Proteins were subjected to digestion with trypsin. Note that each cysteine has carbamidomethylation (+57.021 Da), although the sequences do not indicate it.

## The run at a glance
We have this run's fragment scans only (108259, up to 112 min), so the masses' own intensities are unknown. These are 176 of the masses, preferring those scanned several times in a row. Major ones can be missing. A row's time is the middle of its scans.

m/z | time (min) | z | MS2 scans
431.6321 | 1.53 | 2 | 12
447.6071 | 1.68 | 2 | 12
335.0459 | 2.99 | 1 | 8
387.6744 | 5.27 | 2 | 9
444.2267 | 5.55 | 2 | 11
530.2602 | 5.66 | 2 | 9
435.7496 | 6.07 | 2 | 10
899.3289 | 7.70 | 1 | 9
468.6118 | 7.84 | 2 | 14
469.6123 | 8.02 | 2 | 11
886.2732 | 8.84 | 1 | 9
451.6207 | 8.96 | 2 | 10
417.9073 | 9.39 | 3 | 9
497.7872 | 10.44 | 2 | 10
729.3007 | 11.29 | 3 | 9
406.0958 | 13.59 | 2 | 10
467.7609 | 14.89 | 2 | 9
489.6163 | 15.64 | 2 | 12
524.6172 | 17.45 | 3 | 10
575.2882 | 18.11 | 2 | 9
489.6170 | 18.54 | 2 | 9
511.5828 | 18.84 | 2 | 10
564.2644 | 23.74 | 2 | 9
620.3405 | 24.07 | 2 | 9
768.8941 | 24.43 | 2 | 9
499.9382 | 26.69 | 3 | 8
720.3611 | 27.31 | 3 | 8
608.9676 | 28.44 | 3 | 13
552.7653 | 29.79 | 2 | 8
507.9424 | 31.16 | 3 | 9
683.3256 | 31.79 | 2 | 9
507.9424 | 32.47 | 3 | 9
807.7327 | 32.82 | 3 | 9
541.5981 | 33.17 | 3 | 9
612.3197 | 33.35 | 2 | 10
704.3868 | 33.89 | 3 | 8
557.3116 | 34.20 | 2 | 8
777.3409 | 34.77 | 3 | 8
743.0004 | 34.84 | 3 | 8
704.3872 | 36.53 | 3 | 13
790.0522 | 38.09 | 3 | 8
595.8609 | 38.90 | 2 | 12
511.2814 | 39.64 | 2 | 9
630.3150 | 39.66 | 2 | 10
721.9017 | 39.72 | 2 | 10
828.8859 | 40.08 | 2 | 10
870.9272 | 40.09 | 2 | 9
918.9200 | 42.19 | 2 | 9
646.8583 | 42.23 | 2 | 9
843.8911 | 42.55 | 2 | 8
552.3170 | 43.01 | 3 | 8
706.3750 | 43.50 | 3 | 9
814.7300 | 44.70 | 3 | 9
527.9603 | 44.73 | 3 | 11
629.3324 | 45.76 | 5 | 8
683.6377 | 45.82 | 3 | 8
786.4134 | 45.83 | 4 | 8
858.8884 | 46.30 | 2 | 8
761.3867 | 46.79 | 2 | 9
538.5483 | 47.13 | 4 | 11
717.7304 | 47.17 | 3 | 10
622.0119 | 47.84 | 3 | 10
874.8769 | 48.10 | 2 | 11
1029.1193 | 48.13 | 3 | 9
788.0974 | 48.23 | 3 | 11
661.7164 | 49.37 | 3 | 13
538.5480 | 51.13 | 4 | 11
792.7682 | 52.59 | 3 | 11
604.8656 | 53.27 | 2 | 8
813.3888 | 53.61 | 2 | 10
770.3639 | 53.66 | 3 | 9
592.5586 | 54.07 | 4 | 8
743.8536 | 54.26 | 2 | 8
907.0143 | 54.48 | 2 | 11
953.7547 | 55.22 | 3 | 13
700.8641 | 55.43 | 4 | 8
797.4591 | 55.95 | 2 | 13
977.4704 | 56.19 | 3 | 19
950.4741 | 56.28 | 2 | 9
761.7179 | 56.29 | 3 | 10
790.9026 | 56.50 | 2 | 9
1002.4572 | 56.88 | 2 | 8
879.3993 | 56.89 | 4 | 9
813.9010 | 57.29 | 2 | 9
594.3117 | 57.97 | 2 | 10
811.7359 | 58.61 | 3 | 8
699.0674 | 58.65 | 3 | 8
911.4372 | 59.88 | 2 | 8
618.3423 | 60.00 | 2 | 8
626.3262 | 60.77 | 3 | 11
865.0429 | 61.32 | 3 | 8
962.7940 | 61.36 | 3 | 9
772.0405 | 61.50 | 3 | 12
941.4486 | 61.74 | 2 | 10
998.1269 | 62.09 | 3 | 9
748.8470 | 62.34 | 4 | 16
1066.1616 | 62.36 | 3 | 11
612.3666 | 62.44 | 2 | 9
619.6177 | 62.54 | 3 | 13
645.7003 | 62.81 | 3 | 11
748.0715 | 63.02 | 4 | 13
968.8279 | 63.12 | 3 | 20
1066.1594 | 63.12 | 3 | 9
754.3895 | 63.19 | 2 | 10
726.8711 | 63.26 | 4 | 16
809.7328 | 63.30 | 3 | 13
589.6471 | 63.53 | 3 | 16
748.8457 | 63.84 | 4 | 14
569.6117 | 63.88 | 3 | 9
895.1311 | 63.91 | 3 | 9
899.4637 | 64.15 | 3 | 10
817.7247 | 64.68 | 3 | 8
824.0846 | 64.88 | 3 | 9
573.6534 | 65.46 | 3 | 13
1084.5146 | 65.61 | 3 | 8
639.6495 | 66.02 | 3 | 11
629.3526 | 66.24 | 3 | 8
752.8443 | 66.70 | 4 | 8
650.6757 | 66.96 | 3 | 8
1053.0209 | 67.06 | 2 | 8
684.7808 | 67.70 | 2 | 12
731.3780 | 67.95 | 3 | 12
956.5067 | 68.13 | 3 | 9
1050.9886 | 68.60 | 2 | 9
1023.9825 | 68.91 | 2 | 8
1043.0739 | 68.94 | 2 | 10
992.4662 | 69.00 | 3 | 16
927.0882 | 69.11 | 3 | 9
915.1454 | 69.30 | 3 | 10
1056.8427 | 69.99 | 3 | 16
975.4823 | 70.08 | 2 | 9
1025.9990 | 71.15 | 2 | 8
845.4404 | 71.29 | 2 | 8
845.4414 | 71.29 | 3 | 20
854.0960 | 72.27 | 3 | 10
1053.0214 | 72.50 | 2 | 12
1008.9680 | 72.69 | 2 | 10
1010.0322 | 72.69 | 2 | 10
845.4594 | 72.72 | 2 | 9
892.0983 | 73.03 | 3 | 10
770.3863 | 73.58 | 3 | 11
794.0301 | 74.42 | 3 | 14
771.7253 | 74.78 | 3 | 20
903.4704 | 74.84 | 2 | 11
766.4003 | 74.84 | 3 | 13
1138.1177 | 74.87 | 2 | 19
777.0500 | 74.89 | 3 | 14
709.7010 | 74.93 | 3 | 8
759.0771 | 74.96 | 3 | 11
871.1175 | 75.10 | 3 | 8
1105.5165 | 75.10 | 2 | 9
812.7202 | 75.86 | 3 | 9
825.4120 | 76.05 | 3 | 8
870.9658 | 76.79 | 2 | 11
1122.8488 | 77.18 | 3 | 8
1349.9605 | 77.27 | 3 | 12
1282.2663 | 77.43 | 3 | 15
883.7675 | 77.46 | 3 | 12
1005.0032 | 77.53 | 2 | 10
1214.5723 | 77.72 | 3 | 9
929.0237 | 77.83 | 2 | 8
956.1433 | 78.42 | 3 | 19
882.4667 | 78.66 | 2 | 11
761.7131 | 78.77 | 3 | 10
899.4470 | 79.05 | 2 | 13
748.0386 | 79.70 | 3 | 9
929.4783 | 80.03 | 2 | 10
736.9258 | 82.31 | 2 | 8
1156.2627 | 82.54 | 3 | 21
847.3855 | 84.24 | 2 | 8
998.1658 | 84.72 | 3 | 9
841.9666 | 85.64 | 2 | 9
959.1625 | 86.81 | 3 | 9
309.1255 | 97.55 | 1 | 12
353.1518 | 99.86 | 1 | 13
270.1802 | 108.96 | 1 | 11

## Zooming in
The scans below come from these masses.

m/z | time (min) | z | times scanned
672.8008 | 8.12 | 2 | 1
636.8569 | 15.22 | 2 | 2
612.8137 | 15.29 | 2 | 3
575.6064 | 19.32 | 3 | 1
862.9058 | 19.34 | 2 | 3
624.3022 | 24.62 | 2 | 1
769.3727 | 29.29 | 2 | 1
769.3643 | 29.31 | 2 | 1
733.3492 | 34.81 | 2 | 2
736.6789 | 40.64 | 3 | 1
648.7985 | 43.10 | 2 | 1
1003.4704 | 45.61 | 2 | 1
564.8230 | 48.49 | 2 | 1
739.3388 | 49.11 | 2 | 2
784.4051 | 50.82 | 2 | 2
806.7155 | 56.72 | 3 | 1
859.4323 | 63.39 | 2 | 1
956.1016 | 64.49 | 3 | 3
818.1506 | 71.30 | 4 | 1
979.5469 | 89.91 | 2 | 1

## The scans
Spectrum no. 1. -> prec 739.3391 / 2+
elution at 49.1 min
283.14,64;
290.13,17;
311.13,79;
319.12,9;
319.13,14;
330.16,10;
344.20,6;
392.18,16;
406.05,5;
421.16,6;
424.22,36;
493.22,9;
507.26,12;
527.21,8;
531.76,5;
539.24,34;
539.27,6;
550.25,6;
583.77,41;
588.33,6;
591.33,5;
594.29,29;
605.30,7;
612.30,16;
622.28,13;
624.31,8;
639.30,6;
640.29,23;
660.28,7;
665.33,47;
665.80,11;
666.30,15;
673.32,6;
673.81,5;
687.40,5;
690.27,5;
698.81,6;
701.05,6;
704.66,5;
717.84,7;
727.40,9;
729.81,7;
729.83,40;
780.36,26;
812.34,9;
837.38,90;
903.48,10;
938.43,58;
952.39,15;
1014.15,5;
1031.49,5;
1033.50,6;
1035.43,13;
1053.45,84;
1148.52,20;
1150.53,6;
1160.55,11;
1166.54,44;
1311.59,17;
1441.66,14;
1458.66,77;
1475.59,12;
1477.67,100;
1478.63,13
Match: no peptide assigned
A peptide near this m/z would explain some peaks: FYLDTGDASNFAR (2+, m/z 738.84): b5 640.29, y6 665.33, b7 812.34, y8 837.38, y9 938.43, y10 1053.45, y11 1166.54

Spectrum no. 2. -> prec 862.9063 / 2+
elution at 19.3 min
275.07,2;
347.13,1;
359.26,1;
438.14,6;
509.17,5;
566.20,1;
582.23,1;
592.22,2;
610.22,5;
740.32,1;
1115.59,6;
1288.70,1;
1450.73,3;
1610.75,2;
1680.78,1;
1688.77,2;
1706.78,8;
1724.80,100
Match: NCYATPTEDKADLVK (secure)
Peak annotations:
* 1724.80 = prec
* 1115.59 = y10
* 438.14 = b3
* 509.17 = b4
* 610.22 = b5
* 1450.73 = y13
* 1610.75 = y14
* 592.22 = b5-H2O
* 275.07 = b2
* 359.26 = y3
* 740.32 = b13++
* 582.23 = b10-NH3++

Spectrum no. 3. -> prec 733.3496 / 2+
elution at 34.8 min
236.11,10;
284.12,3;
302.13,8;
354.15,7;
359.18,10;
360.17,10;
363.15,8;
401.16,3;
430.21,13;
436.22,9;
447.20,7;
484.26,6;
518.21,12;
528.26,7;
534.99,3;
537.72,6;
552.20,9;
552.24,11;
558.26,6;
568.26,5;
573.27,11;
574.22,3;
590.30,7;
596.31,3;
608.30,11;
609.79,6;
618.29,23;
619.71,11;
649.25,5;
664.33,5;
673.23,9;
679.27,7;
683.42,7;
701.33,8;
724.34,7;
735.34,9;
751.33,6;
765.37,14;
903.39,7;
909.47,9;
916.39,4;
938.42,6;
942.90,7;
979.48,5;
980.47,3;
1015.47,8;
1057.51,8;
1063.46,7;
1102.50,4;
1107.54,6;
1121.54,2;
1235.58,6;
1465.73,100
Match: MVQAGDVTFTPDGK (probable)
Peak annotations:
* 618.29 = y12++
* 765.37 = y7
* 430.21 = b4
* 359.18 = b3
* 701.33 = b7
* 724.34 = prec-H2O++
* 609.79 = y12-NH3++
* 1107.54 = y11
* 1235.58 = y12
* 664.33 = y6
* 979.48 = y9

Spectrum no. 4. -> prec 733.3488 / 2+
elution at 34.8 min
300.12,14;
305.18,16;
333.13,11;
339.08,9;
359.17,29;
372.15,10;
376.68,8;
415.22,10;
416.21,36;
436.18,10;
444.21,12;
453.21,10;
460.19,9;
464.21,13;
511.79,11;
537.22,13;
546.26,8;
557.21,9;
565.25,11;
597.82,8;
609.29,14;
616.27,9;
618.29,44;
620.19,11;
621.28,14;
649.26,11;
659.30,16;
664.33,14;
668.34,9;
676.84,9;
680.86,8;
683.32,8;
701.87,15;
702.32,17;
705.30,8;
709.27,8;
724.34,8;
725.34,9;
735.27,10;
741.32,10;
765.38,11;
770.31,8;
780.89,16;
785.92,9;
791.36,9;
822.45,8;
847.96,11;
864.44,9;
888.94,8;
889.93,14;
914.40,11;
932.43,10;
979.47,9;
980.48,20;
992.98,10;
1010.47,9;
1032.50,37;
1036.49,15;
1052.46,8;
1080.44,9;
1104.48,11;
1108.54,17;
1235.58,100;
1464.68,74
The same precursor as scan 3 and at about the same time. Shared peaks include that scan's b3, y6, y7, y9, y12 and y12++.
Match: MVQAGDVTFTPDGK (secure)
Peak annotations:
* 1235.58 = y12
* 618.29 = y12++
* 416.21 = y4
* 359.17 = b3
* 659.30 = y13-NH3++
* 1036.49 = y10
* 664.33 = y6
* 609.29 = y12-H2O++
* 765.38 = y7
* 372.15 = int QAGD
* 979.47 = y9
* 864.44 = y8
* 724.34 = prec-H2O++
* 683.32 = b7-H2O

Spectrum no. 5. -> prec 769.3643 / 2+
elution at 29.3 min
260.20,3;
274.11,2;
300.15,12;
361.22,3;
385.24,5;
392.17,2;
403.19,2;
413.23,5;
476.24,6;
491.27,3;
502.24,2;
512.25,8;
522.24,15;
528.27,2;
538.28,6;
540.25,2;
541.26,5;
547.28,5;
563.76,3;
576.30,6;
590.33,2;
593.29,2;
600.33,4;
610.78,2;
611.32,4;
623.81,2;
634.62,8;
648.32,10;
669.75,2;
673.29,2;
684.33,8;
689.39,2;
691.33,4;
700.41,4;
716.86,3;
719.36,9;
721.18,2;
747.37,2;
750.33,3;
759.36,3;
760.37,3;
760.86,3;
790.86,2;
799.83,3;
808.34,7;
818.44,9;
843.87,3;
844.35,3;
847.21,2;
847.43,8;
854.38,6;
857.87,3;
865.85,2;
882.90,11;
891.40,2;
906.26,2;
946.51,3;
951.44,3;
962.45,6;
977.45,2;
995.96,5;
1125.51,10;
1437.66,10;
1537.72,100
Match: VAEIYDQATADSVR (probable)
Peak annotations:
* 300.15 = b3
* 1125.51 = y10
* 648.32 = y6
* 719.36 = y7
* 847.43 = y8
* 684.33 = y12++
* 576.30 = b5
* 962.45 = y9
* 476.24 = y4
* 547.28 = y5
* 413.23 = b4
* 691.33 = b6
* 361.22 = y3
* 760.37 = prec-H2O++
* 760.86 = prec-NH3++

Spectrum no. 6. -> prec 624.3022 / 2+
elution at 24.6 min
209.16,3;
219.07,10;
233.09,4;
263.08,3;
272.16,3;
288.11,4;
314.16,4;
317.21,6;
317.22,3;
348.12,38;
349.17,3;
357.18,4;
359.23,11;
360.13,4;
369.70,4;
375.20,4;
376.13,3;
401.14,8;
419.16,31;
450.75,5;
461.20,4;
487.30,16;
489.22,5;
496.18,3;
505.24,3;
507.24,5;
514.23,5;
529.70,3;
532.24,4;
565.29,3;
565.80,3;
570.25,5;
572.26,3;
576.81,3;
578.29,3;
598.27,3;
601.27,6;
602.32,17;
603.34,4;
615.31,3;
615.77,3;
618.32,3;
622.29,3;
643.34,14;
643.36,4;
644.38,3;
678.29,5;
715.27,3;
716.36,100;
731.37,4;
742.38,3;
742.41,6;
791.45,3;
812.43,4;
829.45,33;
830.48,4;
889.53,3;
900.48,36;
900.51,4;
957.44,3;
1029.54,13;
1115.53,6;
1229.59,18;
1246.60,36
Match: SMEAINDQALR (secure)
Peak annotations:
* 716.36 = y6
* 348.12 = b3
* 900.48 = y8
* 829.45 = y7
* 419.16 = b4
* 602.32 = y5
* 487.30 = y4
* 1029.54 = y9
* 359.23 = y3
* 401.14 = b4-H2O
* 450.75 = y8++
* 514.23 = b5-H2O
* 812.43 = y7-NH3
* 532.24 = b5

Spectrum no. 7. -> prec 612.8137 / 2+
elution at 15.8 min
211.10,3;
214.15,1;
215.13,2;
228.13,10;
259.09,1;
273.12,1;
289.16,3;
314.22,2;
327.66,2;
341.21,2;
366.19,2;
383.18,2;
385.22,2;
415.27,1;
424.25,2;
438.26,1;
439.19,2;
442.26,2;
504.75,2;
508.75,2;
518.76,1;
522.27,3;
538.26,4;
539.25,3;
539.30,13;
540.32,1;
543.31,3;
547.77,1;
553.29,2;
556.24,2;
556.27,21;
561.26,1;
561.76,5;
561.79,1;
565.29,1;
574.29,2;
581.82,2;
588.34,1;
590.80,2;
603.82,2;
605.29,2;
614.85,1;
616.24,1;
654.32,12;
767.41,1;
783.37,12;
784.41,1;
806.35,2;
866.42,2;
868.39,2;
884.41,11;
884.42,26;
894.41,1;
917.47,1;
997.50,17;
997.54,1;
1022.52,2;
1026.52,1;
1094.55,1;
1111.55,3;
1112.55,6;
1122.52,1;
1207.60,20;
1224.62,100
Match: LNITEDHLNR (secure)
Peak annotations:
* 1224.62 = prec
* 884.42 = y7
* 556.27 = y9++
* 997.50 = y8
* 539.30 = y4
* 783.37 = y6
* 654.32 = y5
* 228.13 = b2
* 522.27 = y4-NH3
* 1111.55 = y9
* 211.10 = b2-NH3
* 289.16 = y2
* 866.42 = y7-H2O
* 341.21 = b3
* 442.26 = b4
* 385.22 = y3-NH3
* 424.25 = b4-H2O
* 603.82 = prec-H2O++
* 327.66 = y5++
* 383.18 = y6-H2O++
* 806.35 = b7-NH3
* 553.29 = b5-H2O
* 547.77 = y9-NH3++

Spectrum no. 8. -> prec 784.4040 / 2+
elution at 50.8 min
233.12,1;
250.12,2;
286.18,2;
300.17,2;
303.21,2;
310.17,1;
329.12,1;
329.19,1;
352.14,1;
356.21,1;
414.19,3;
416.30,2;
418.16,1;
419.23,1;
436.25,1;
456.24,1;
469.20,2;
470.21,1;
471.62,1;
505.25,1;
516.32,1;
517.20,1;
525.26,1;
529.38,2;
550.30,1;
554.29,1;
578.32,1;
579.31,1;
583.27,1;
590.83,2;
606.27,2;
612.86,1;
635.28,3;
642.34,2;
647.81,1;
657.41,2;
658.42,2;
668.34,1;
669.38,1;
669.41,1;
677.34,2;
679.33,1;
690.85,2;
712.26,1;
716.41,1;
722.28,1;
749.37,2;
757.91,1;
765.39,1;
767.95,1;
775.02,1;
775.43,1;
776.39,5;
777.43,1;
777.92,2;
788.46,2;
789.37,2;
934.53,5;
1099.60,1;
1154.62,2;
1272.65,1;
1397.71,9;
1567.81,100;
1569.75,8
Match: AVNEGYFEELIRK (probable)
Peak annotations:
* 1567.81 = prec
* 1397.71 = y11
* 934.53 = y7
* 414.19 = b4
* 690.85 = y11-NH3++
* 529.38 = y4
* 642.34 = y10++
* 303.21 = y2
* 416.30 = y3
* 658.42 = y5
* 286.18 = y2-NH3
* 1154.62 = y9

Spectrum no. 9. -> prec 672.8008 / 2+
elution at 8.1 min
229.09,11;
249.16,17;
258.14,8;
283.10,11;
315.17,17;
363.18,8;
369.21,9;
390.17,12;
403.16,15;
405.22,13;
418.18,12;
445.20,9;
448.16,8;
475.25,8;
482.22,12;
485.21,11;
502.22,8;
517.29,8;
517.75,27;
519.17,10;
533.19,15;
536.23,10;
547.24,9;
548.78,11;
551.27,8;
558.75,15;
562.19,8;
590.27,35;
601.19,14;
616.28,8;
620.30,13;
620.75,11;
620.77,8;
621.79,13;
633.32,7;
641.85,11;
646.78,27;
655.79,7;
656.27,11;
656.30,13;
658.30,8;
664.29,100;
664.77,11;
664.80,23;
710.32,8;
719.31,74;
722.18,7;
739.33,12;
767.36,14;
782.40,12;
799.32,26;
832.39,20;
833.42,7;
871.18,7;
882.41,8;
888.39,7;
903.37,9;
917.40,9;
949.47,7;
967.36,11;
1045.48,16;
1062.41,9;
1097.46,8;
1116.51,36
Match: NNAYDEKFDTK (favoured)
Peak annotations:
* 664.29 = prec-NH3++
* 1116.51 = y9
* 1045.48 = y8
* 418.18 = b7++
* 229.09 = b2
* 882.41 = y7
* 1097.46 = b9
* 363.18 = y3

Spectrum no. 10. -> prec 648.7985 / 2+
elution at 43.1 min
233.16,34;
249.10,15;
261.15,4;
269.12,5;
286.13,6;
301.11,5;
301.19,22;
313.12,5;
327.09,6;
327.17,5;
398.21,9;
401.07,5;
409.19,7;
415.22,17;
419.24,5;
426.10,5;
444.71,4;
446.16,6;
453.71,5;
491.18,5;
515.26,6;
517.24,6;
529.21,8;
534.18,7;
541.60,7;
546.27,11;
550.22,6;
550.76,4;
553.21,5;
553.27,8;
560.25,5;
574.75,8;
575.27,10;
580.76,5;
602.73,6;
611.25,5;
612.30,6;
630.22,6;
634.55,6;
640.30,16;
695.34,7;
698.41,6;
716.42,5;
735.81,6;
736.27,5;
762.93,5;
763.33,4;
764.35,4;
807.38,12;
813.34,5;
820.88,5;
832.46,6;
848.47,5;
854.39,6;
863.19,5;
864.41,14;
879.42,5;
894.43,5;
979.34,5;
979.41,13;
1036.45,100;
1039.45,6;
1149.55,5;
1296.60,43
Match: FIGDGNFMNPGK (secure)
Peak annotations:
* 1036.45 = y10
* 1296.60 = prec
* 301.19 = y3
* 415.22 = y4
* 640.30 = prec-NH3++
* 864.41 = y8
* 979.41 = y9
* 807.38 = y7
* 546.27 = y5
* 575.27 = y11++
* 398.21 = y4-NH3
* 1149.55 = y11

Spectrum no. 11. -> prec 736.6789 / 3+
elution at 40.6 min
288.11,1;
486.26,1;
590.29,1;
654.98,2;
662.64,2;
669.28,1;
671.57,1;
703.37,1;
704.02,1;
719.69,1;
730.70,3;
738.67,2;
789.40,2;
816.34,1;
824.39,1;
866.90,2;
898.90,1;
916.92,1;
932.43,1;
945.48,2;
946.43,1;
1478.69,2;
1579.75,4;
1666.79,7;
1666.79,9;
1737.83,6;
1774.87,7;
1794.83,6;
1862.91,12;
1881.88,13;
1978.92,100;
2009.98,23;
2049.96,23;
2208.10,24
Match: GTAPSGASTGEFEALELRDGDK (secure)
Peak annotations:
* 1978.92 = y19
* 2049.96 = y20
* 1881.88 = y18
* 1666.79 = y15
* 1774.87 = b18
* 1794.83 = y17
* 1737.83 = y16
* 1579.75 = y14
* 1478.69 = y13
* 945.48 = y8
* 590.29 = y5
* 703.37 = y6
* 932.43 = y18-H2O++

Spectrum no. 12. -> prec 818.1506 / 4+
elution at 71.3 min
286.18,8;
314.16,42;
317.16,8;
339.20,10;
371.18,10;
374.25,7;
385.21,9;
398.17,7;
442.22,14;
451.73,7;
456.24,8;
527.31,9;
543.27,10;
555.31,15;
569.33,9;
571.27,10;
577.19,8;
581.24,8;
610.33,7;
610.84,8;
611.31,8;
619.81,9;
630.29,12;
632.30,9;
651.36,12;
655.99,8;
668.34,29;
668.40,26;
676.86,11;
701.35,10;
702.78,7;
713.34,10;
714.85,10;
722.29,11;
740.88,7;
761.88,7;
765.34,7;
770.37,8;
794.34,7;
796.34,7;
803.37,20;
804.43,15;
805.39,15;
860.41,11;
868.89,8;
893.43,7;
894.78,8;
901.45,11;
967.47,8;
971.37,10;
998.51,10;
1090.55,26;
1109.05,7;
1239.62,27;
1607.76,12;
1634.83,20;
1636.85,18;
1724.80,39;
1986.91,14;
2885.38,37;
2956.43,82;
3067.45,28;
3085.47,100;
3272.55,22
Match: ALEAGEEVEKLNYVDEEIFATDDTVDKVK (probable)
Peak annotations:
* 3085.47 = y27
* 2956.43 = y26
* 314.16 = b3
* 1724.80 = y15
* 2885.38 = y25
* 3067.45 = y27-H2O
* 804.43 = y7
* 805.39 = y14++
* 1986.91 = y17
* 442.22 = b5
* 901.45 = y8-H2O
* 571.27 = b6
* 543.27 = a6
* 714.85 = b13-H2O++
* 385.21 = b4
* 619.81 = y11++
* 611.31 = y11-NH3++
* 286.18 = a3
* 740.88 = y13++
* 451.73 = y8-NH3++

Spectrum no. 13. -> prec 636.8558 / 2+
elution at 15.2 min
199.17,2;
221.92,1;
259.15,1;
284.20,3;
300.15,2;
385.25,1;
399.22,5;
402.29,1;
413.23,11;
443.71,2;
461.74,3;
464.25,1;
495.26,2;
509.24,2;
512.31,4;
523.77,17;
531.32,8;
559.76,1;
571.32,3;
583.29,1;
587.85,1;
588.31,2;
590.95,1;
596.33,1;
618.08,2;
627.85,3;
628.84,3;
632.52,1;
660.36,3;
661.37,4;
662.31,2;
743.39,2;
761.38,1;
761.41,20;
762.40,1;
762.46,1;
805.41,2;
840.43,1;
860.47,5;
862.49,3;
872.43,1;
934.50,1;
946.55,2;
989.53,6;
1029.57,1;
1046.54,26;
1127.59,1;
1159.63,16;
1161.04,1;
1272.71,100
Match: IIGEVTEEKVR (secure)
Peak annotations:
* 1272.71 = prec
* 1046.54 = y9
* 761.41 = y6
* 523.77 = y9++
* 1159.63 = y10
* 413.23 = b4
* 531.32 = y4
* 989.53 = y8
* 399.22 = int IGEV
* 860.47 = y7
* 512.31 = b5
* 284.20 = b3
* 627.85 = prec-H2O++
* 571.32 = y10-H2O++
* 660.36 = y5
* 300.15 = int IGE
* 743.39 = y6-H2O
* 495.26 = y8++
* 385.25 = a4
* 402.29 = y3

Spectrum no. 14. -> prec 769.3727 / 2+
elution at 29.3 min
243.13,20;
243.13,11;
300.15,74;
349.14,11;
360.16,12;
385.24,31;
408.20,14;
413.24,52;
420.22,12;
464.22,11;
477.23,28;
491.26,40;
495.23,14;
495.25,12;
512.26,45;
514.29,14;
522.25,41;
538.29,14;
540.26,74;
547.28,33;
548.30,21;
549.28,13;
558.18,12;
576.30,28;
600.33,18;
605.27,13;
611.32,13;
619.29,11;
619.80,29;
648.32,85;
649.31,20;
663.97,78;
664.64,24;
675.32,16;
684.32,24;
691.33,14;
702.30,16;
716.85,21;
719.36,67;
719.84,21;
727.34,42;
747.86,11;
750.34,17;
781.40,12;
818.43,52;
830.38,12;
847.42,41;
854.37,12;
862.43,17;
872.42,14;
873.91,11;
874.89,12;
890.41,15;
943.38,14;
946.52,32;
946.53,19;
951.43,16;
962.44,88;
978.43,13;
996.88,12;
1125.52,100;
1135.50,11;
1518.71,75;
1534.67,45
Same precursor as scan 5 and at about the same time. The peaks in common include scan 5's b6, y5, y6, y7, y8, y9, y10 and y12++.
Match: VAEIYDQATADSVR (secure)
Peak annotations:
* 1125.52 = y10
* 962.44 = y9
* 648.32 = y6
* 300.15 = b3
* 719.36 = y7
* 413.24 = b4
* 847.42 = y8
* 547.28 = y5
* 385.24 = a4
* 619.80 = y11++
* 477.23 = int AEIY
* 576.30 = b5
* 684.32 = y12++
* 719.84 = y13++
* 548.30 = a5
* 862.43 = a8
* 675.32 = y12-H2O++
* 890.41 = b8
* 872.42 = b8-H2O
* 691.33 = b6
* 830.38 = y8-NH3

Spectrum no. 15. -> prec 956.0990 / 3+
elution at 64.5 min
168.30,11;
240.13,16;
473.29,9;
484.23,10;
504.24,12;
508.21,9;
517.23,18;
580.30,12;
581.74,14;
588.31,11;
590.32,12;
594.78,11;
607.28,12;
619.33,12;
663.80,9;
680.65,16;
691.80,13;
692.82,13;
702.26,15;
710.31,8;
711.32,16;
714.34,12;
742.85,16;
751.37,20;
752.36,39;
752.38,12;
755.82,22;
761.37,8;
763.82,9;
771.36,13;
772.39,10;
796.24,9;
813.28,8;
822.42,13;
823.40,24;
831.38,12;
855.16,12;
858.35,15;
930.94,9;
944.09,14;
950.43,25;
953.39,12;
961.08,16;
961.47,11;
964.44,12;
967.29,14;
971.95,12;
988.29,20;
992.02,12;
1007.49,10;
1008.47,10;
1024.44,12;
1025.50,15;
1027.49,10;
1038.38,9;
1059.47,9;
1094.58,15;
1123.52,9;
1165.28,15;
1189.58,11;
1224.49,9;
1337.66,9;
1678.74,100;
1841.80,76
Match: YTYGPGATTIYPAAGGSDDWAYDQGIR (probable)
Peak annotations:
* 1678.74 = y16
* 1841.80 = y17
* 950.43 = prec-NH3+++
* 755.82 = y14++
* 751.37 = y6
* 711.32 = y13-H2O++
* 1025.50 = b10
* 822.42 = y7
* 691.80 = y12++
* 831.38 = y16-NH3++
* 588.31 = y5
* 1007.49 = b10-H2O
* 473.29 = y4
* 1123.52 = y9
* 710.31 = b7

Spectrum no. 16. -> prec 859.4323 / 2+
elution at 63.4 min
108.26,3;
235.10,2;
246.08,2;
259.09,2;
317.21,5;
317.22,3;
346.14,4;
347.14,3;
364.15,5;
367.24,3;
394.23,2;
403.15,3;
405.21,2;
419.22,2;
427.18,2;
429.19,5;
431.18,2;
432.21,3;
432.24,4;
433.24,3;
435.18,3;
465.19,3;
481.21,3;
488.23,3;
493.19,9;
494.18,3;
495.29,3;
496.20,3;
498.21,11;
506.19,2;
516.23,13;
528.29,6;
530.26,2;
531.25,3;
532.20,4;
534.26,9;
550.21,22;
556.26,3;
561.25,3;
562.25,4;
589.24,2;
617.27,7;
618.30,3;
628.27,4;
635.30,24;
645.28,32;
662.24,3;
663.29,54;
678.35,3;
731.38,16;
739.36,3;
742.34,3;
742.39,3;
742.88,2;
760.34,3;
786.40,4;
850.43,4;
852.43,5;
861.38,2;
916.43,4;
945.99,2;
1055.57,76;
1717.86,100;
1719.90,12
Match: FSEEGLPVGAGLEDLGK (secure)
Peak annotations:
* 1717.86 = prec
* 1055.57 = y11
* 663.29 = b6
* 645.28 = b6-H2O
* 635.30 = a6
* 550.21 = b5
* 731.38 = y7
* 493.19 = b4
* 528.29 = y11++
* 429.19 = int EEGL
* 364.15 = b3
* 432.24 = y4
* 916.43 = b9
* 532.20 = b5-H2O
* 850.43 = prec-H2O++
* 346.14 = b3-H2O
* 495.29 = int PVGAGL
* 760.34 = b7
* 403.15 = int SEEG
* 742.39 = y15++
* 317.22 = y3
* 742.34 = b7-H2O
* 465.19 = a4
* 235.10 = b2

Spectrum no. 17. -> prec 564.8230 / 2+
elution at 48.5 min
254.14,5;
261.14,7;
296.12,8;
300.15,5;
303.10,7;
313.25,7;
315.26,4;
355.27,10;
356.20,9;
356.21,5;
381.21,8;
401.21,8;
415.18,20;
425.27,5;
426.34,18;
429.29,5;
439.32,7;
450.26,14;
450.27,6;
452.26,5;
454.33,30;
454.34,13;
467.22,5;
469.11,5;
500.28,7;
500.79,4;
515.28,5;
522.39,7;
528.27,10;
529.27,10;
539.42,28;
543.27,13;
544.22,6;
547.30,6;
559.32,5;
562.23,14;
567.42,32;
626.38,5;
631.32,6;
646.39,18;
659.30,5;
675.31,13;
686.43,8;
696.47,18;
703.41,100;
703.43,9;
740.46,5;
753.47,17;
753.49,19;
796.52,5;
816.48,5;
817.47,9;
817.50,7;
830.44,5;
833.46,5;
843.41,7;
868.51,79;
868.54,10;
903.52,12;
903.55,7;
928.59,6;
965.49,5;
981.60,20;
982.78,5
Match: KLVIIEGDLE (secure)
Peak annotations:
* 868.51 = b8
* 567.42 = b5
* 539.42 = a5
* 981.60 = b9
* 415.18 = y4-H2O
* 753.49 = b7
* 696.47 = b6
* 562.23 = y5
* 675.31 = y6
* 454.34 = b4
* 544.22 = y5-H2O

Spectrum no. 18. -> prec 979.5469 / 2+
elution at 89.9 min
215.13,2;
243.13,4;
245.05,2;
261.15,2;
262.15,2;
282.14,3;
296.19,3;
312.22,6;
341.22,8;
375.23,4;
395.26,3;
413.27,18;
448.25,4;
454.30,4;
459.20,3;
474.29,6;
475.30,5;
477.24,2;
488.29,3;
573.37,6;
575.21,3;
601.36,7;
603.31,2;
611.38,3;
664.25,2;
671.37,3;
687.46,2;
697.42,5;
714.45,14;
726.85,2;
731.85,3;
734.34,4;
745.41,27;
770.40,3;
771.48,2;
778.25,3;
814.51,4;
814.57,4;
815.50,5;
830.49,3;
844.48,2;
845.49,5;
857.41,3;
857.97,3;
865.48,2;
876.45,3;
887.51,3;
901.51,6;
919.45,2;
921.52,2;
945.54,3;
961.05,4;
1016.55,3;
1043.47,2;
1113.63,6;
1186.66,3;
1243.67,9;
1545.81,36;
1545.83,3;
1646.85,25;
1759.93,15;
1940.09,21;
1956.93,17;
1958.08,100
Match: VVLTPTCELMQIVVLSR (secure)
Peak annotations:
* 1958.08 = prec
* 1545.81 = y13
* 1646.85 = y14
* 413.27 = b4
* 1759.93 = y15
* 312.22 = b3
* 474.29 = y4
* 573.37 = y5
* 814.51 = y7
* 375.23 = y3
* 611.38 = b6
* 945.54 = y8
* 395.26 = b4-H2O
* 262.15 = y2
Looks chimeric with: NLILFLGDGLGVPTVTATR (2+, m/z 979.05): b3 341.22, y4 448.25, b4 454.30, b5 601.36, b6 714.45, y7 745.41, y8 844.48, y9 901.51, b11 1113.63

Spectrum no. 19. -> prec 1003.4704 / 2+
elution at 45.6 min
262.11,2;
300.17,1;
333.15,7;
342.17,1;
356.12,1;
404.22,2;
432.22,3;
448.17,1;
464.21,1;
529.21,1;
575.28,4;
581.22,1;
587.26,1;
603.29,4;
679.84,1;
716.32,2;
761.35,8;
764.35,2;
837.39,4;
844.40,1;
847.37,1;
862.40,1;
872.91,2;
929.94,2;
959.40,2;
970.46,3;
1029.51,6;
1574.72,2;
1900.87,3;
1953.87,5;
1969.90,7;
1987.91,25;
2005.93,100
Match: FNAVGNGTTDPGLGELCQR (probable)
Peak annotations:
* 2005.93 = prec
* 761.35 = b8
* 333.15 = b3
* 1029.51 = y9
* 603.29 = b6
* 837.39 = y16++
* 432.22 = b4
* 872.91 = y17++
* 1574.72 = y15
* 959.40 = b10-H2O
* 929.94 = y18++
* 404.22 = a4
* 342.17 = int NAVG
* 862.40 = b9
* 844.40 = b9-H2O

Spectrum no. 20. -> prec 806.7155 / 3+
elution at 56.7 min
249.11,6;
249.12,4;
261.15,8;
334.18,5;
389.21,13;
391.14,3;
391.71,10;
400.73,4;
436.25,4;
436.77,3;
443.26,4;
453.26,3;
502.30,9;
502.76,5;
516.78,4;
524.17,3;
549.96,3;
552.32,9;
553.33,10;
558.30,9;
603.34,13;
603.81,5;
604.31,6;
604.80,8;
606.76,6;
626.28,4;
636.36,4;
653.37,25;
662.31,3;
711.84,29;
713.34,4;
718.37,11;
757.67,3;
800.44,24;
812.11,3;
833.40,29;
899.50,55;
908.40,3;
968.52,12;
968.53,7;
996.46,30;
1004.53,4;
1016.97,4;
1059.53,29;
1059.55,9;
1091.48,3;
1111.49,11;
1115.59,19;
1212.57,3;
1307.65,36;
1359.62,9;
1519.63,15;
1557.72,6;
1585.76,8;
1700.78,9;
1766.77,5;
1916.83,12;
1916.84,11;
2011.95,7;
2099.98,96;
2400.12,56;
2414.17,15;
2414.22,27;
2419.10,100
Match: ARPQVTFVCFTDYDDTIQNK (secure)
Peak annotations:
* 899.50 = b8
* 1307.65 = b11
* 996.46 = y8
* 1059.53 = b9
* 711.84 = b12++
* 833.40 = y7
* 653.37 = b6
* 800.44 = b7
* 1519.63 = y12
* 389.21 = y3
* 603.34 = y5
* 1916.84 = b16
* 1111.49 = y9
* 718.37 = y6
* 391.71 = b7-H2O++
* 502.30 = y4
* 1700.78 = b14
* 552.32 = b5
* 1359.62 = y11
* 261.15 = y2
* 1585.76 = b13
* 604.80 = b10++ M+2
* 604.31 = b10++ M+1
* 606.76 = y10++
* 603.81 = b10++
* 249.12 = int TF
* 400.73 = b7++
* 908.40 = b15++
* 453.26 = b4

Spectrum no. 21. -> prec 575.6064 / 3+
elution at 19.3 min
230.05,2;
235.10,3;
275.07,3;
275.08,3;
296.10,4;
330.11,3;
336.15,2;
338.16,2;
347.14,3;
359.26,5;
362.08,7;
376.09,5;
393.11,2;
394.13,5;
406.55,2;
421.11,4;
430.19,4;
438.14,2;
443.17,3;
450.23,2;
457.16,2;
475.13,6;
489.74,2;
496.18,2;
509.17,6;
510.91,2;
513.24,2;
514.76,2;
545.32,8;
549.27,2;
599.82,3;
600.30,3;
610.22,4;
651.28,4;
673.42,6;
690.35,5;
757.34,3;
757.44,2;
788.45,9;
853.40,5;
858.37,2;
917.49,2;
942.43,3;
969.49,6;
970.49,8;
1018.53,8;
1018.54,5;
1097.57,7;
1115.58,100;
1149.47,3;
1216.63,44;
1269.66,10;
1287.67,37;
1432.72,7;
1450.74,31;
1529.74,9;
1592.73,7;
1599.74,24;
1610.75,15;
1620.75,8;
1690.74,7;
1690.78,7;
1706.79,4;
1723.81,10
Same neutral mass as scan 2, in a different charge state and at about the same time. The peaks in common include that scan's b2, b3, b4, b5, y3, y10, y13 and y14.
Match: NCYATPTEDKADLVK (secure)
Peak annotations:
* 1115.58 = y10
* 1216.63 = y11
* 1287.67 = y12
* 1450.74 = y13
* 1610.75 = y14
* 1269.66 = y12-H2O
* 788.45 = y7
* 545.32 = y5
* 1097.57 = y10-H2O
* 1432.72 = y13-H2O
* 1592.73 = y14-H2O
* 673.42 = y6
* 509.17 = b4
* 359.26 = y3
* 1018.54 = y9
* 421.11 = b3-NH3
* 430.19 = int DKAD
* 610.22 = b5
* 599.82 = y11-H2O++
* 600.30 = y11-NH3++
* 275.08 = b2
* 438.14 = b3
* 450.23 = y8-H2O++
* 336.15 = int YAT
* 496.18 = int CYAT
* 917.49 = y8

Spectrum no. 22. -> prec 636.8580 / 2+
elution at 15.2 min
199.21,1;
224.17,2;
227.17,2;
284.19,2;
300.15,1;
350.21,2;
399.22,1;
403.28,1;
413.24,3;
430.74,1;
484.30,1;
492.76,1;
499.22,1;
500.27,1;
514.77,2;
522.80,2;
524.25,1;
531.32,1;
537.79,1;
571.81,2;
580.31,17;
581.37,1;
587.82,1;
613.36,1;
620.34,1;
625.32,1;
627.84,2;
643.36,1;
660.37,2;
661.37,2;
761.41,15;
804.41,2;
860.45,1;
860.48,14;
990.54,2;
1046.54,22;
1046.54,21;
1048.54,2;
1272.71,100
The same precursor as scan 13 and at about the same time. The peaks in common include that scan's b3, b4, y4, y5, y6, y7 and y9.
Match: IIGEVTEEKVR (secure)
Peak annotations:
* 1272.71 = prec
* 1046.54 = y9
* 580.31 = y10++
* 761.41 = y6
* 860.48 = y7
* 413.24 = b4
* 227.17 = b2
* 284.19 = b3
* 571.81 = y10-NH3++
* 514.77 = y9-H2O++
* 627.84 = prec-H2O++
* 660.37 = y5
* 430.74 = y7++
* 613.36 = b6
* 399.22 = int IGEV
* 531.32 = y4
* 500.27 = b9++

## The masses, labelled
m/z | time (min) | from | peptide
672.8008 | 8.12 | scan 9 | NNAYDEKFDTK (uncertain)
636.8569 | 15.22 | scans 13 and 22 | IIGEVTEEKVR
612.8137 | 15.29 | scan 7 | LNITEDHLNR
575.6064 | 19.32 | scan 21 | NCYATPTEDKADLVK
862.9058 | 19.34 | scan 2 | NCYATPTEDKADLVK
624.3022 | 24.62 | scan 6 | SMEAINDQALR
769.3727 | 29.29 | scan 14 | VAEIYDQATADSVR
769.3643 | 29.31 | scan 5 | VAEIYDQATADSVR
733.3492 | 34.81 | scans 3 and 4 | MVQAGDVTFTPDGK
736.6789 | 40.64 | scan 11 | GTAPSGASTGEFEALELRDGDK
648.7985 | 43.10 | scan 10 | FIGDGNFMNPGK
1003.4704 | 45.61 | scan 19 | FNAVGNGTTDPGLGELCQR
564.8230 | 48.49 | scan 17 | KLVIIEGDLE
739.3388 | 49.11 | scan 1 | not assigned
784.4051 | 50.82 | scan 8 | AVNEGYFEELIRK
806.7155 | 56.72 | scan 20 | ARPQVTFVCFTDYDDTIQNK
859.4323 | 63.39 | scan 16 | FSEEGLPVGAGLEDLGK
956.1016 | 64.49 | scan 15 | YTYGPGATTIYPAAGGSDDWAYDQGIR
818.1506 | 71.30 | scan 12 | ALEAGEEVEKLNYVDEEIFATDDTVDKVK
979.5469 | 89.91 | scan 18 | VVLTPTCELMQIVVLSR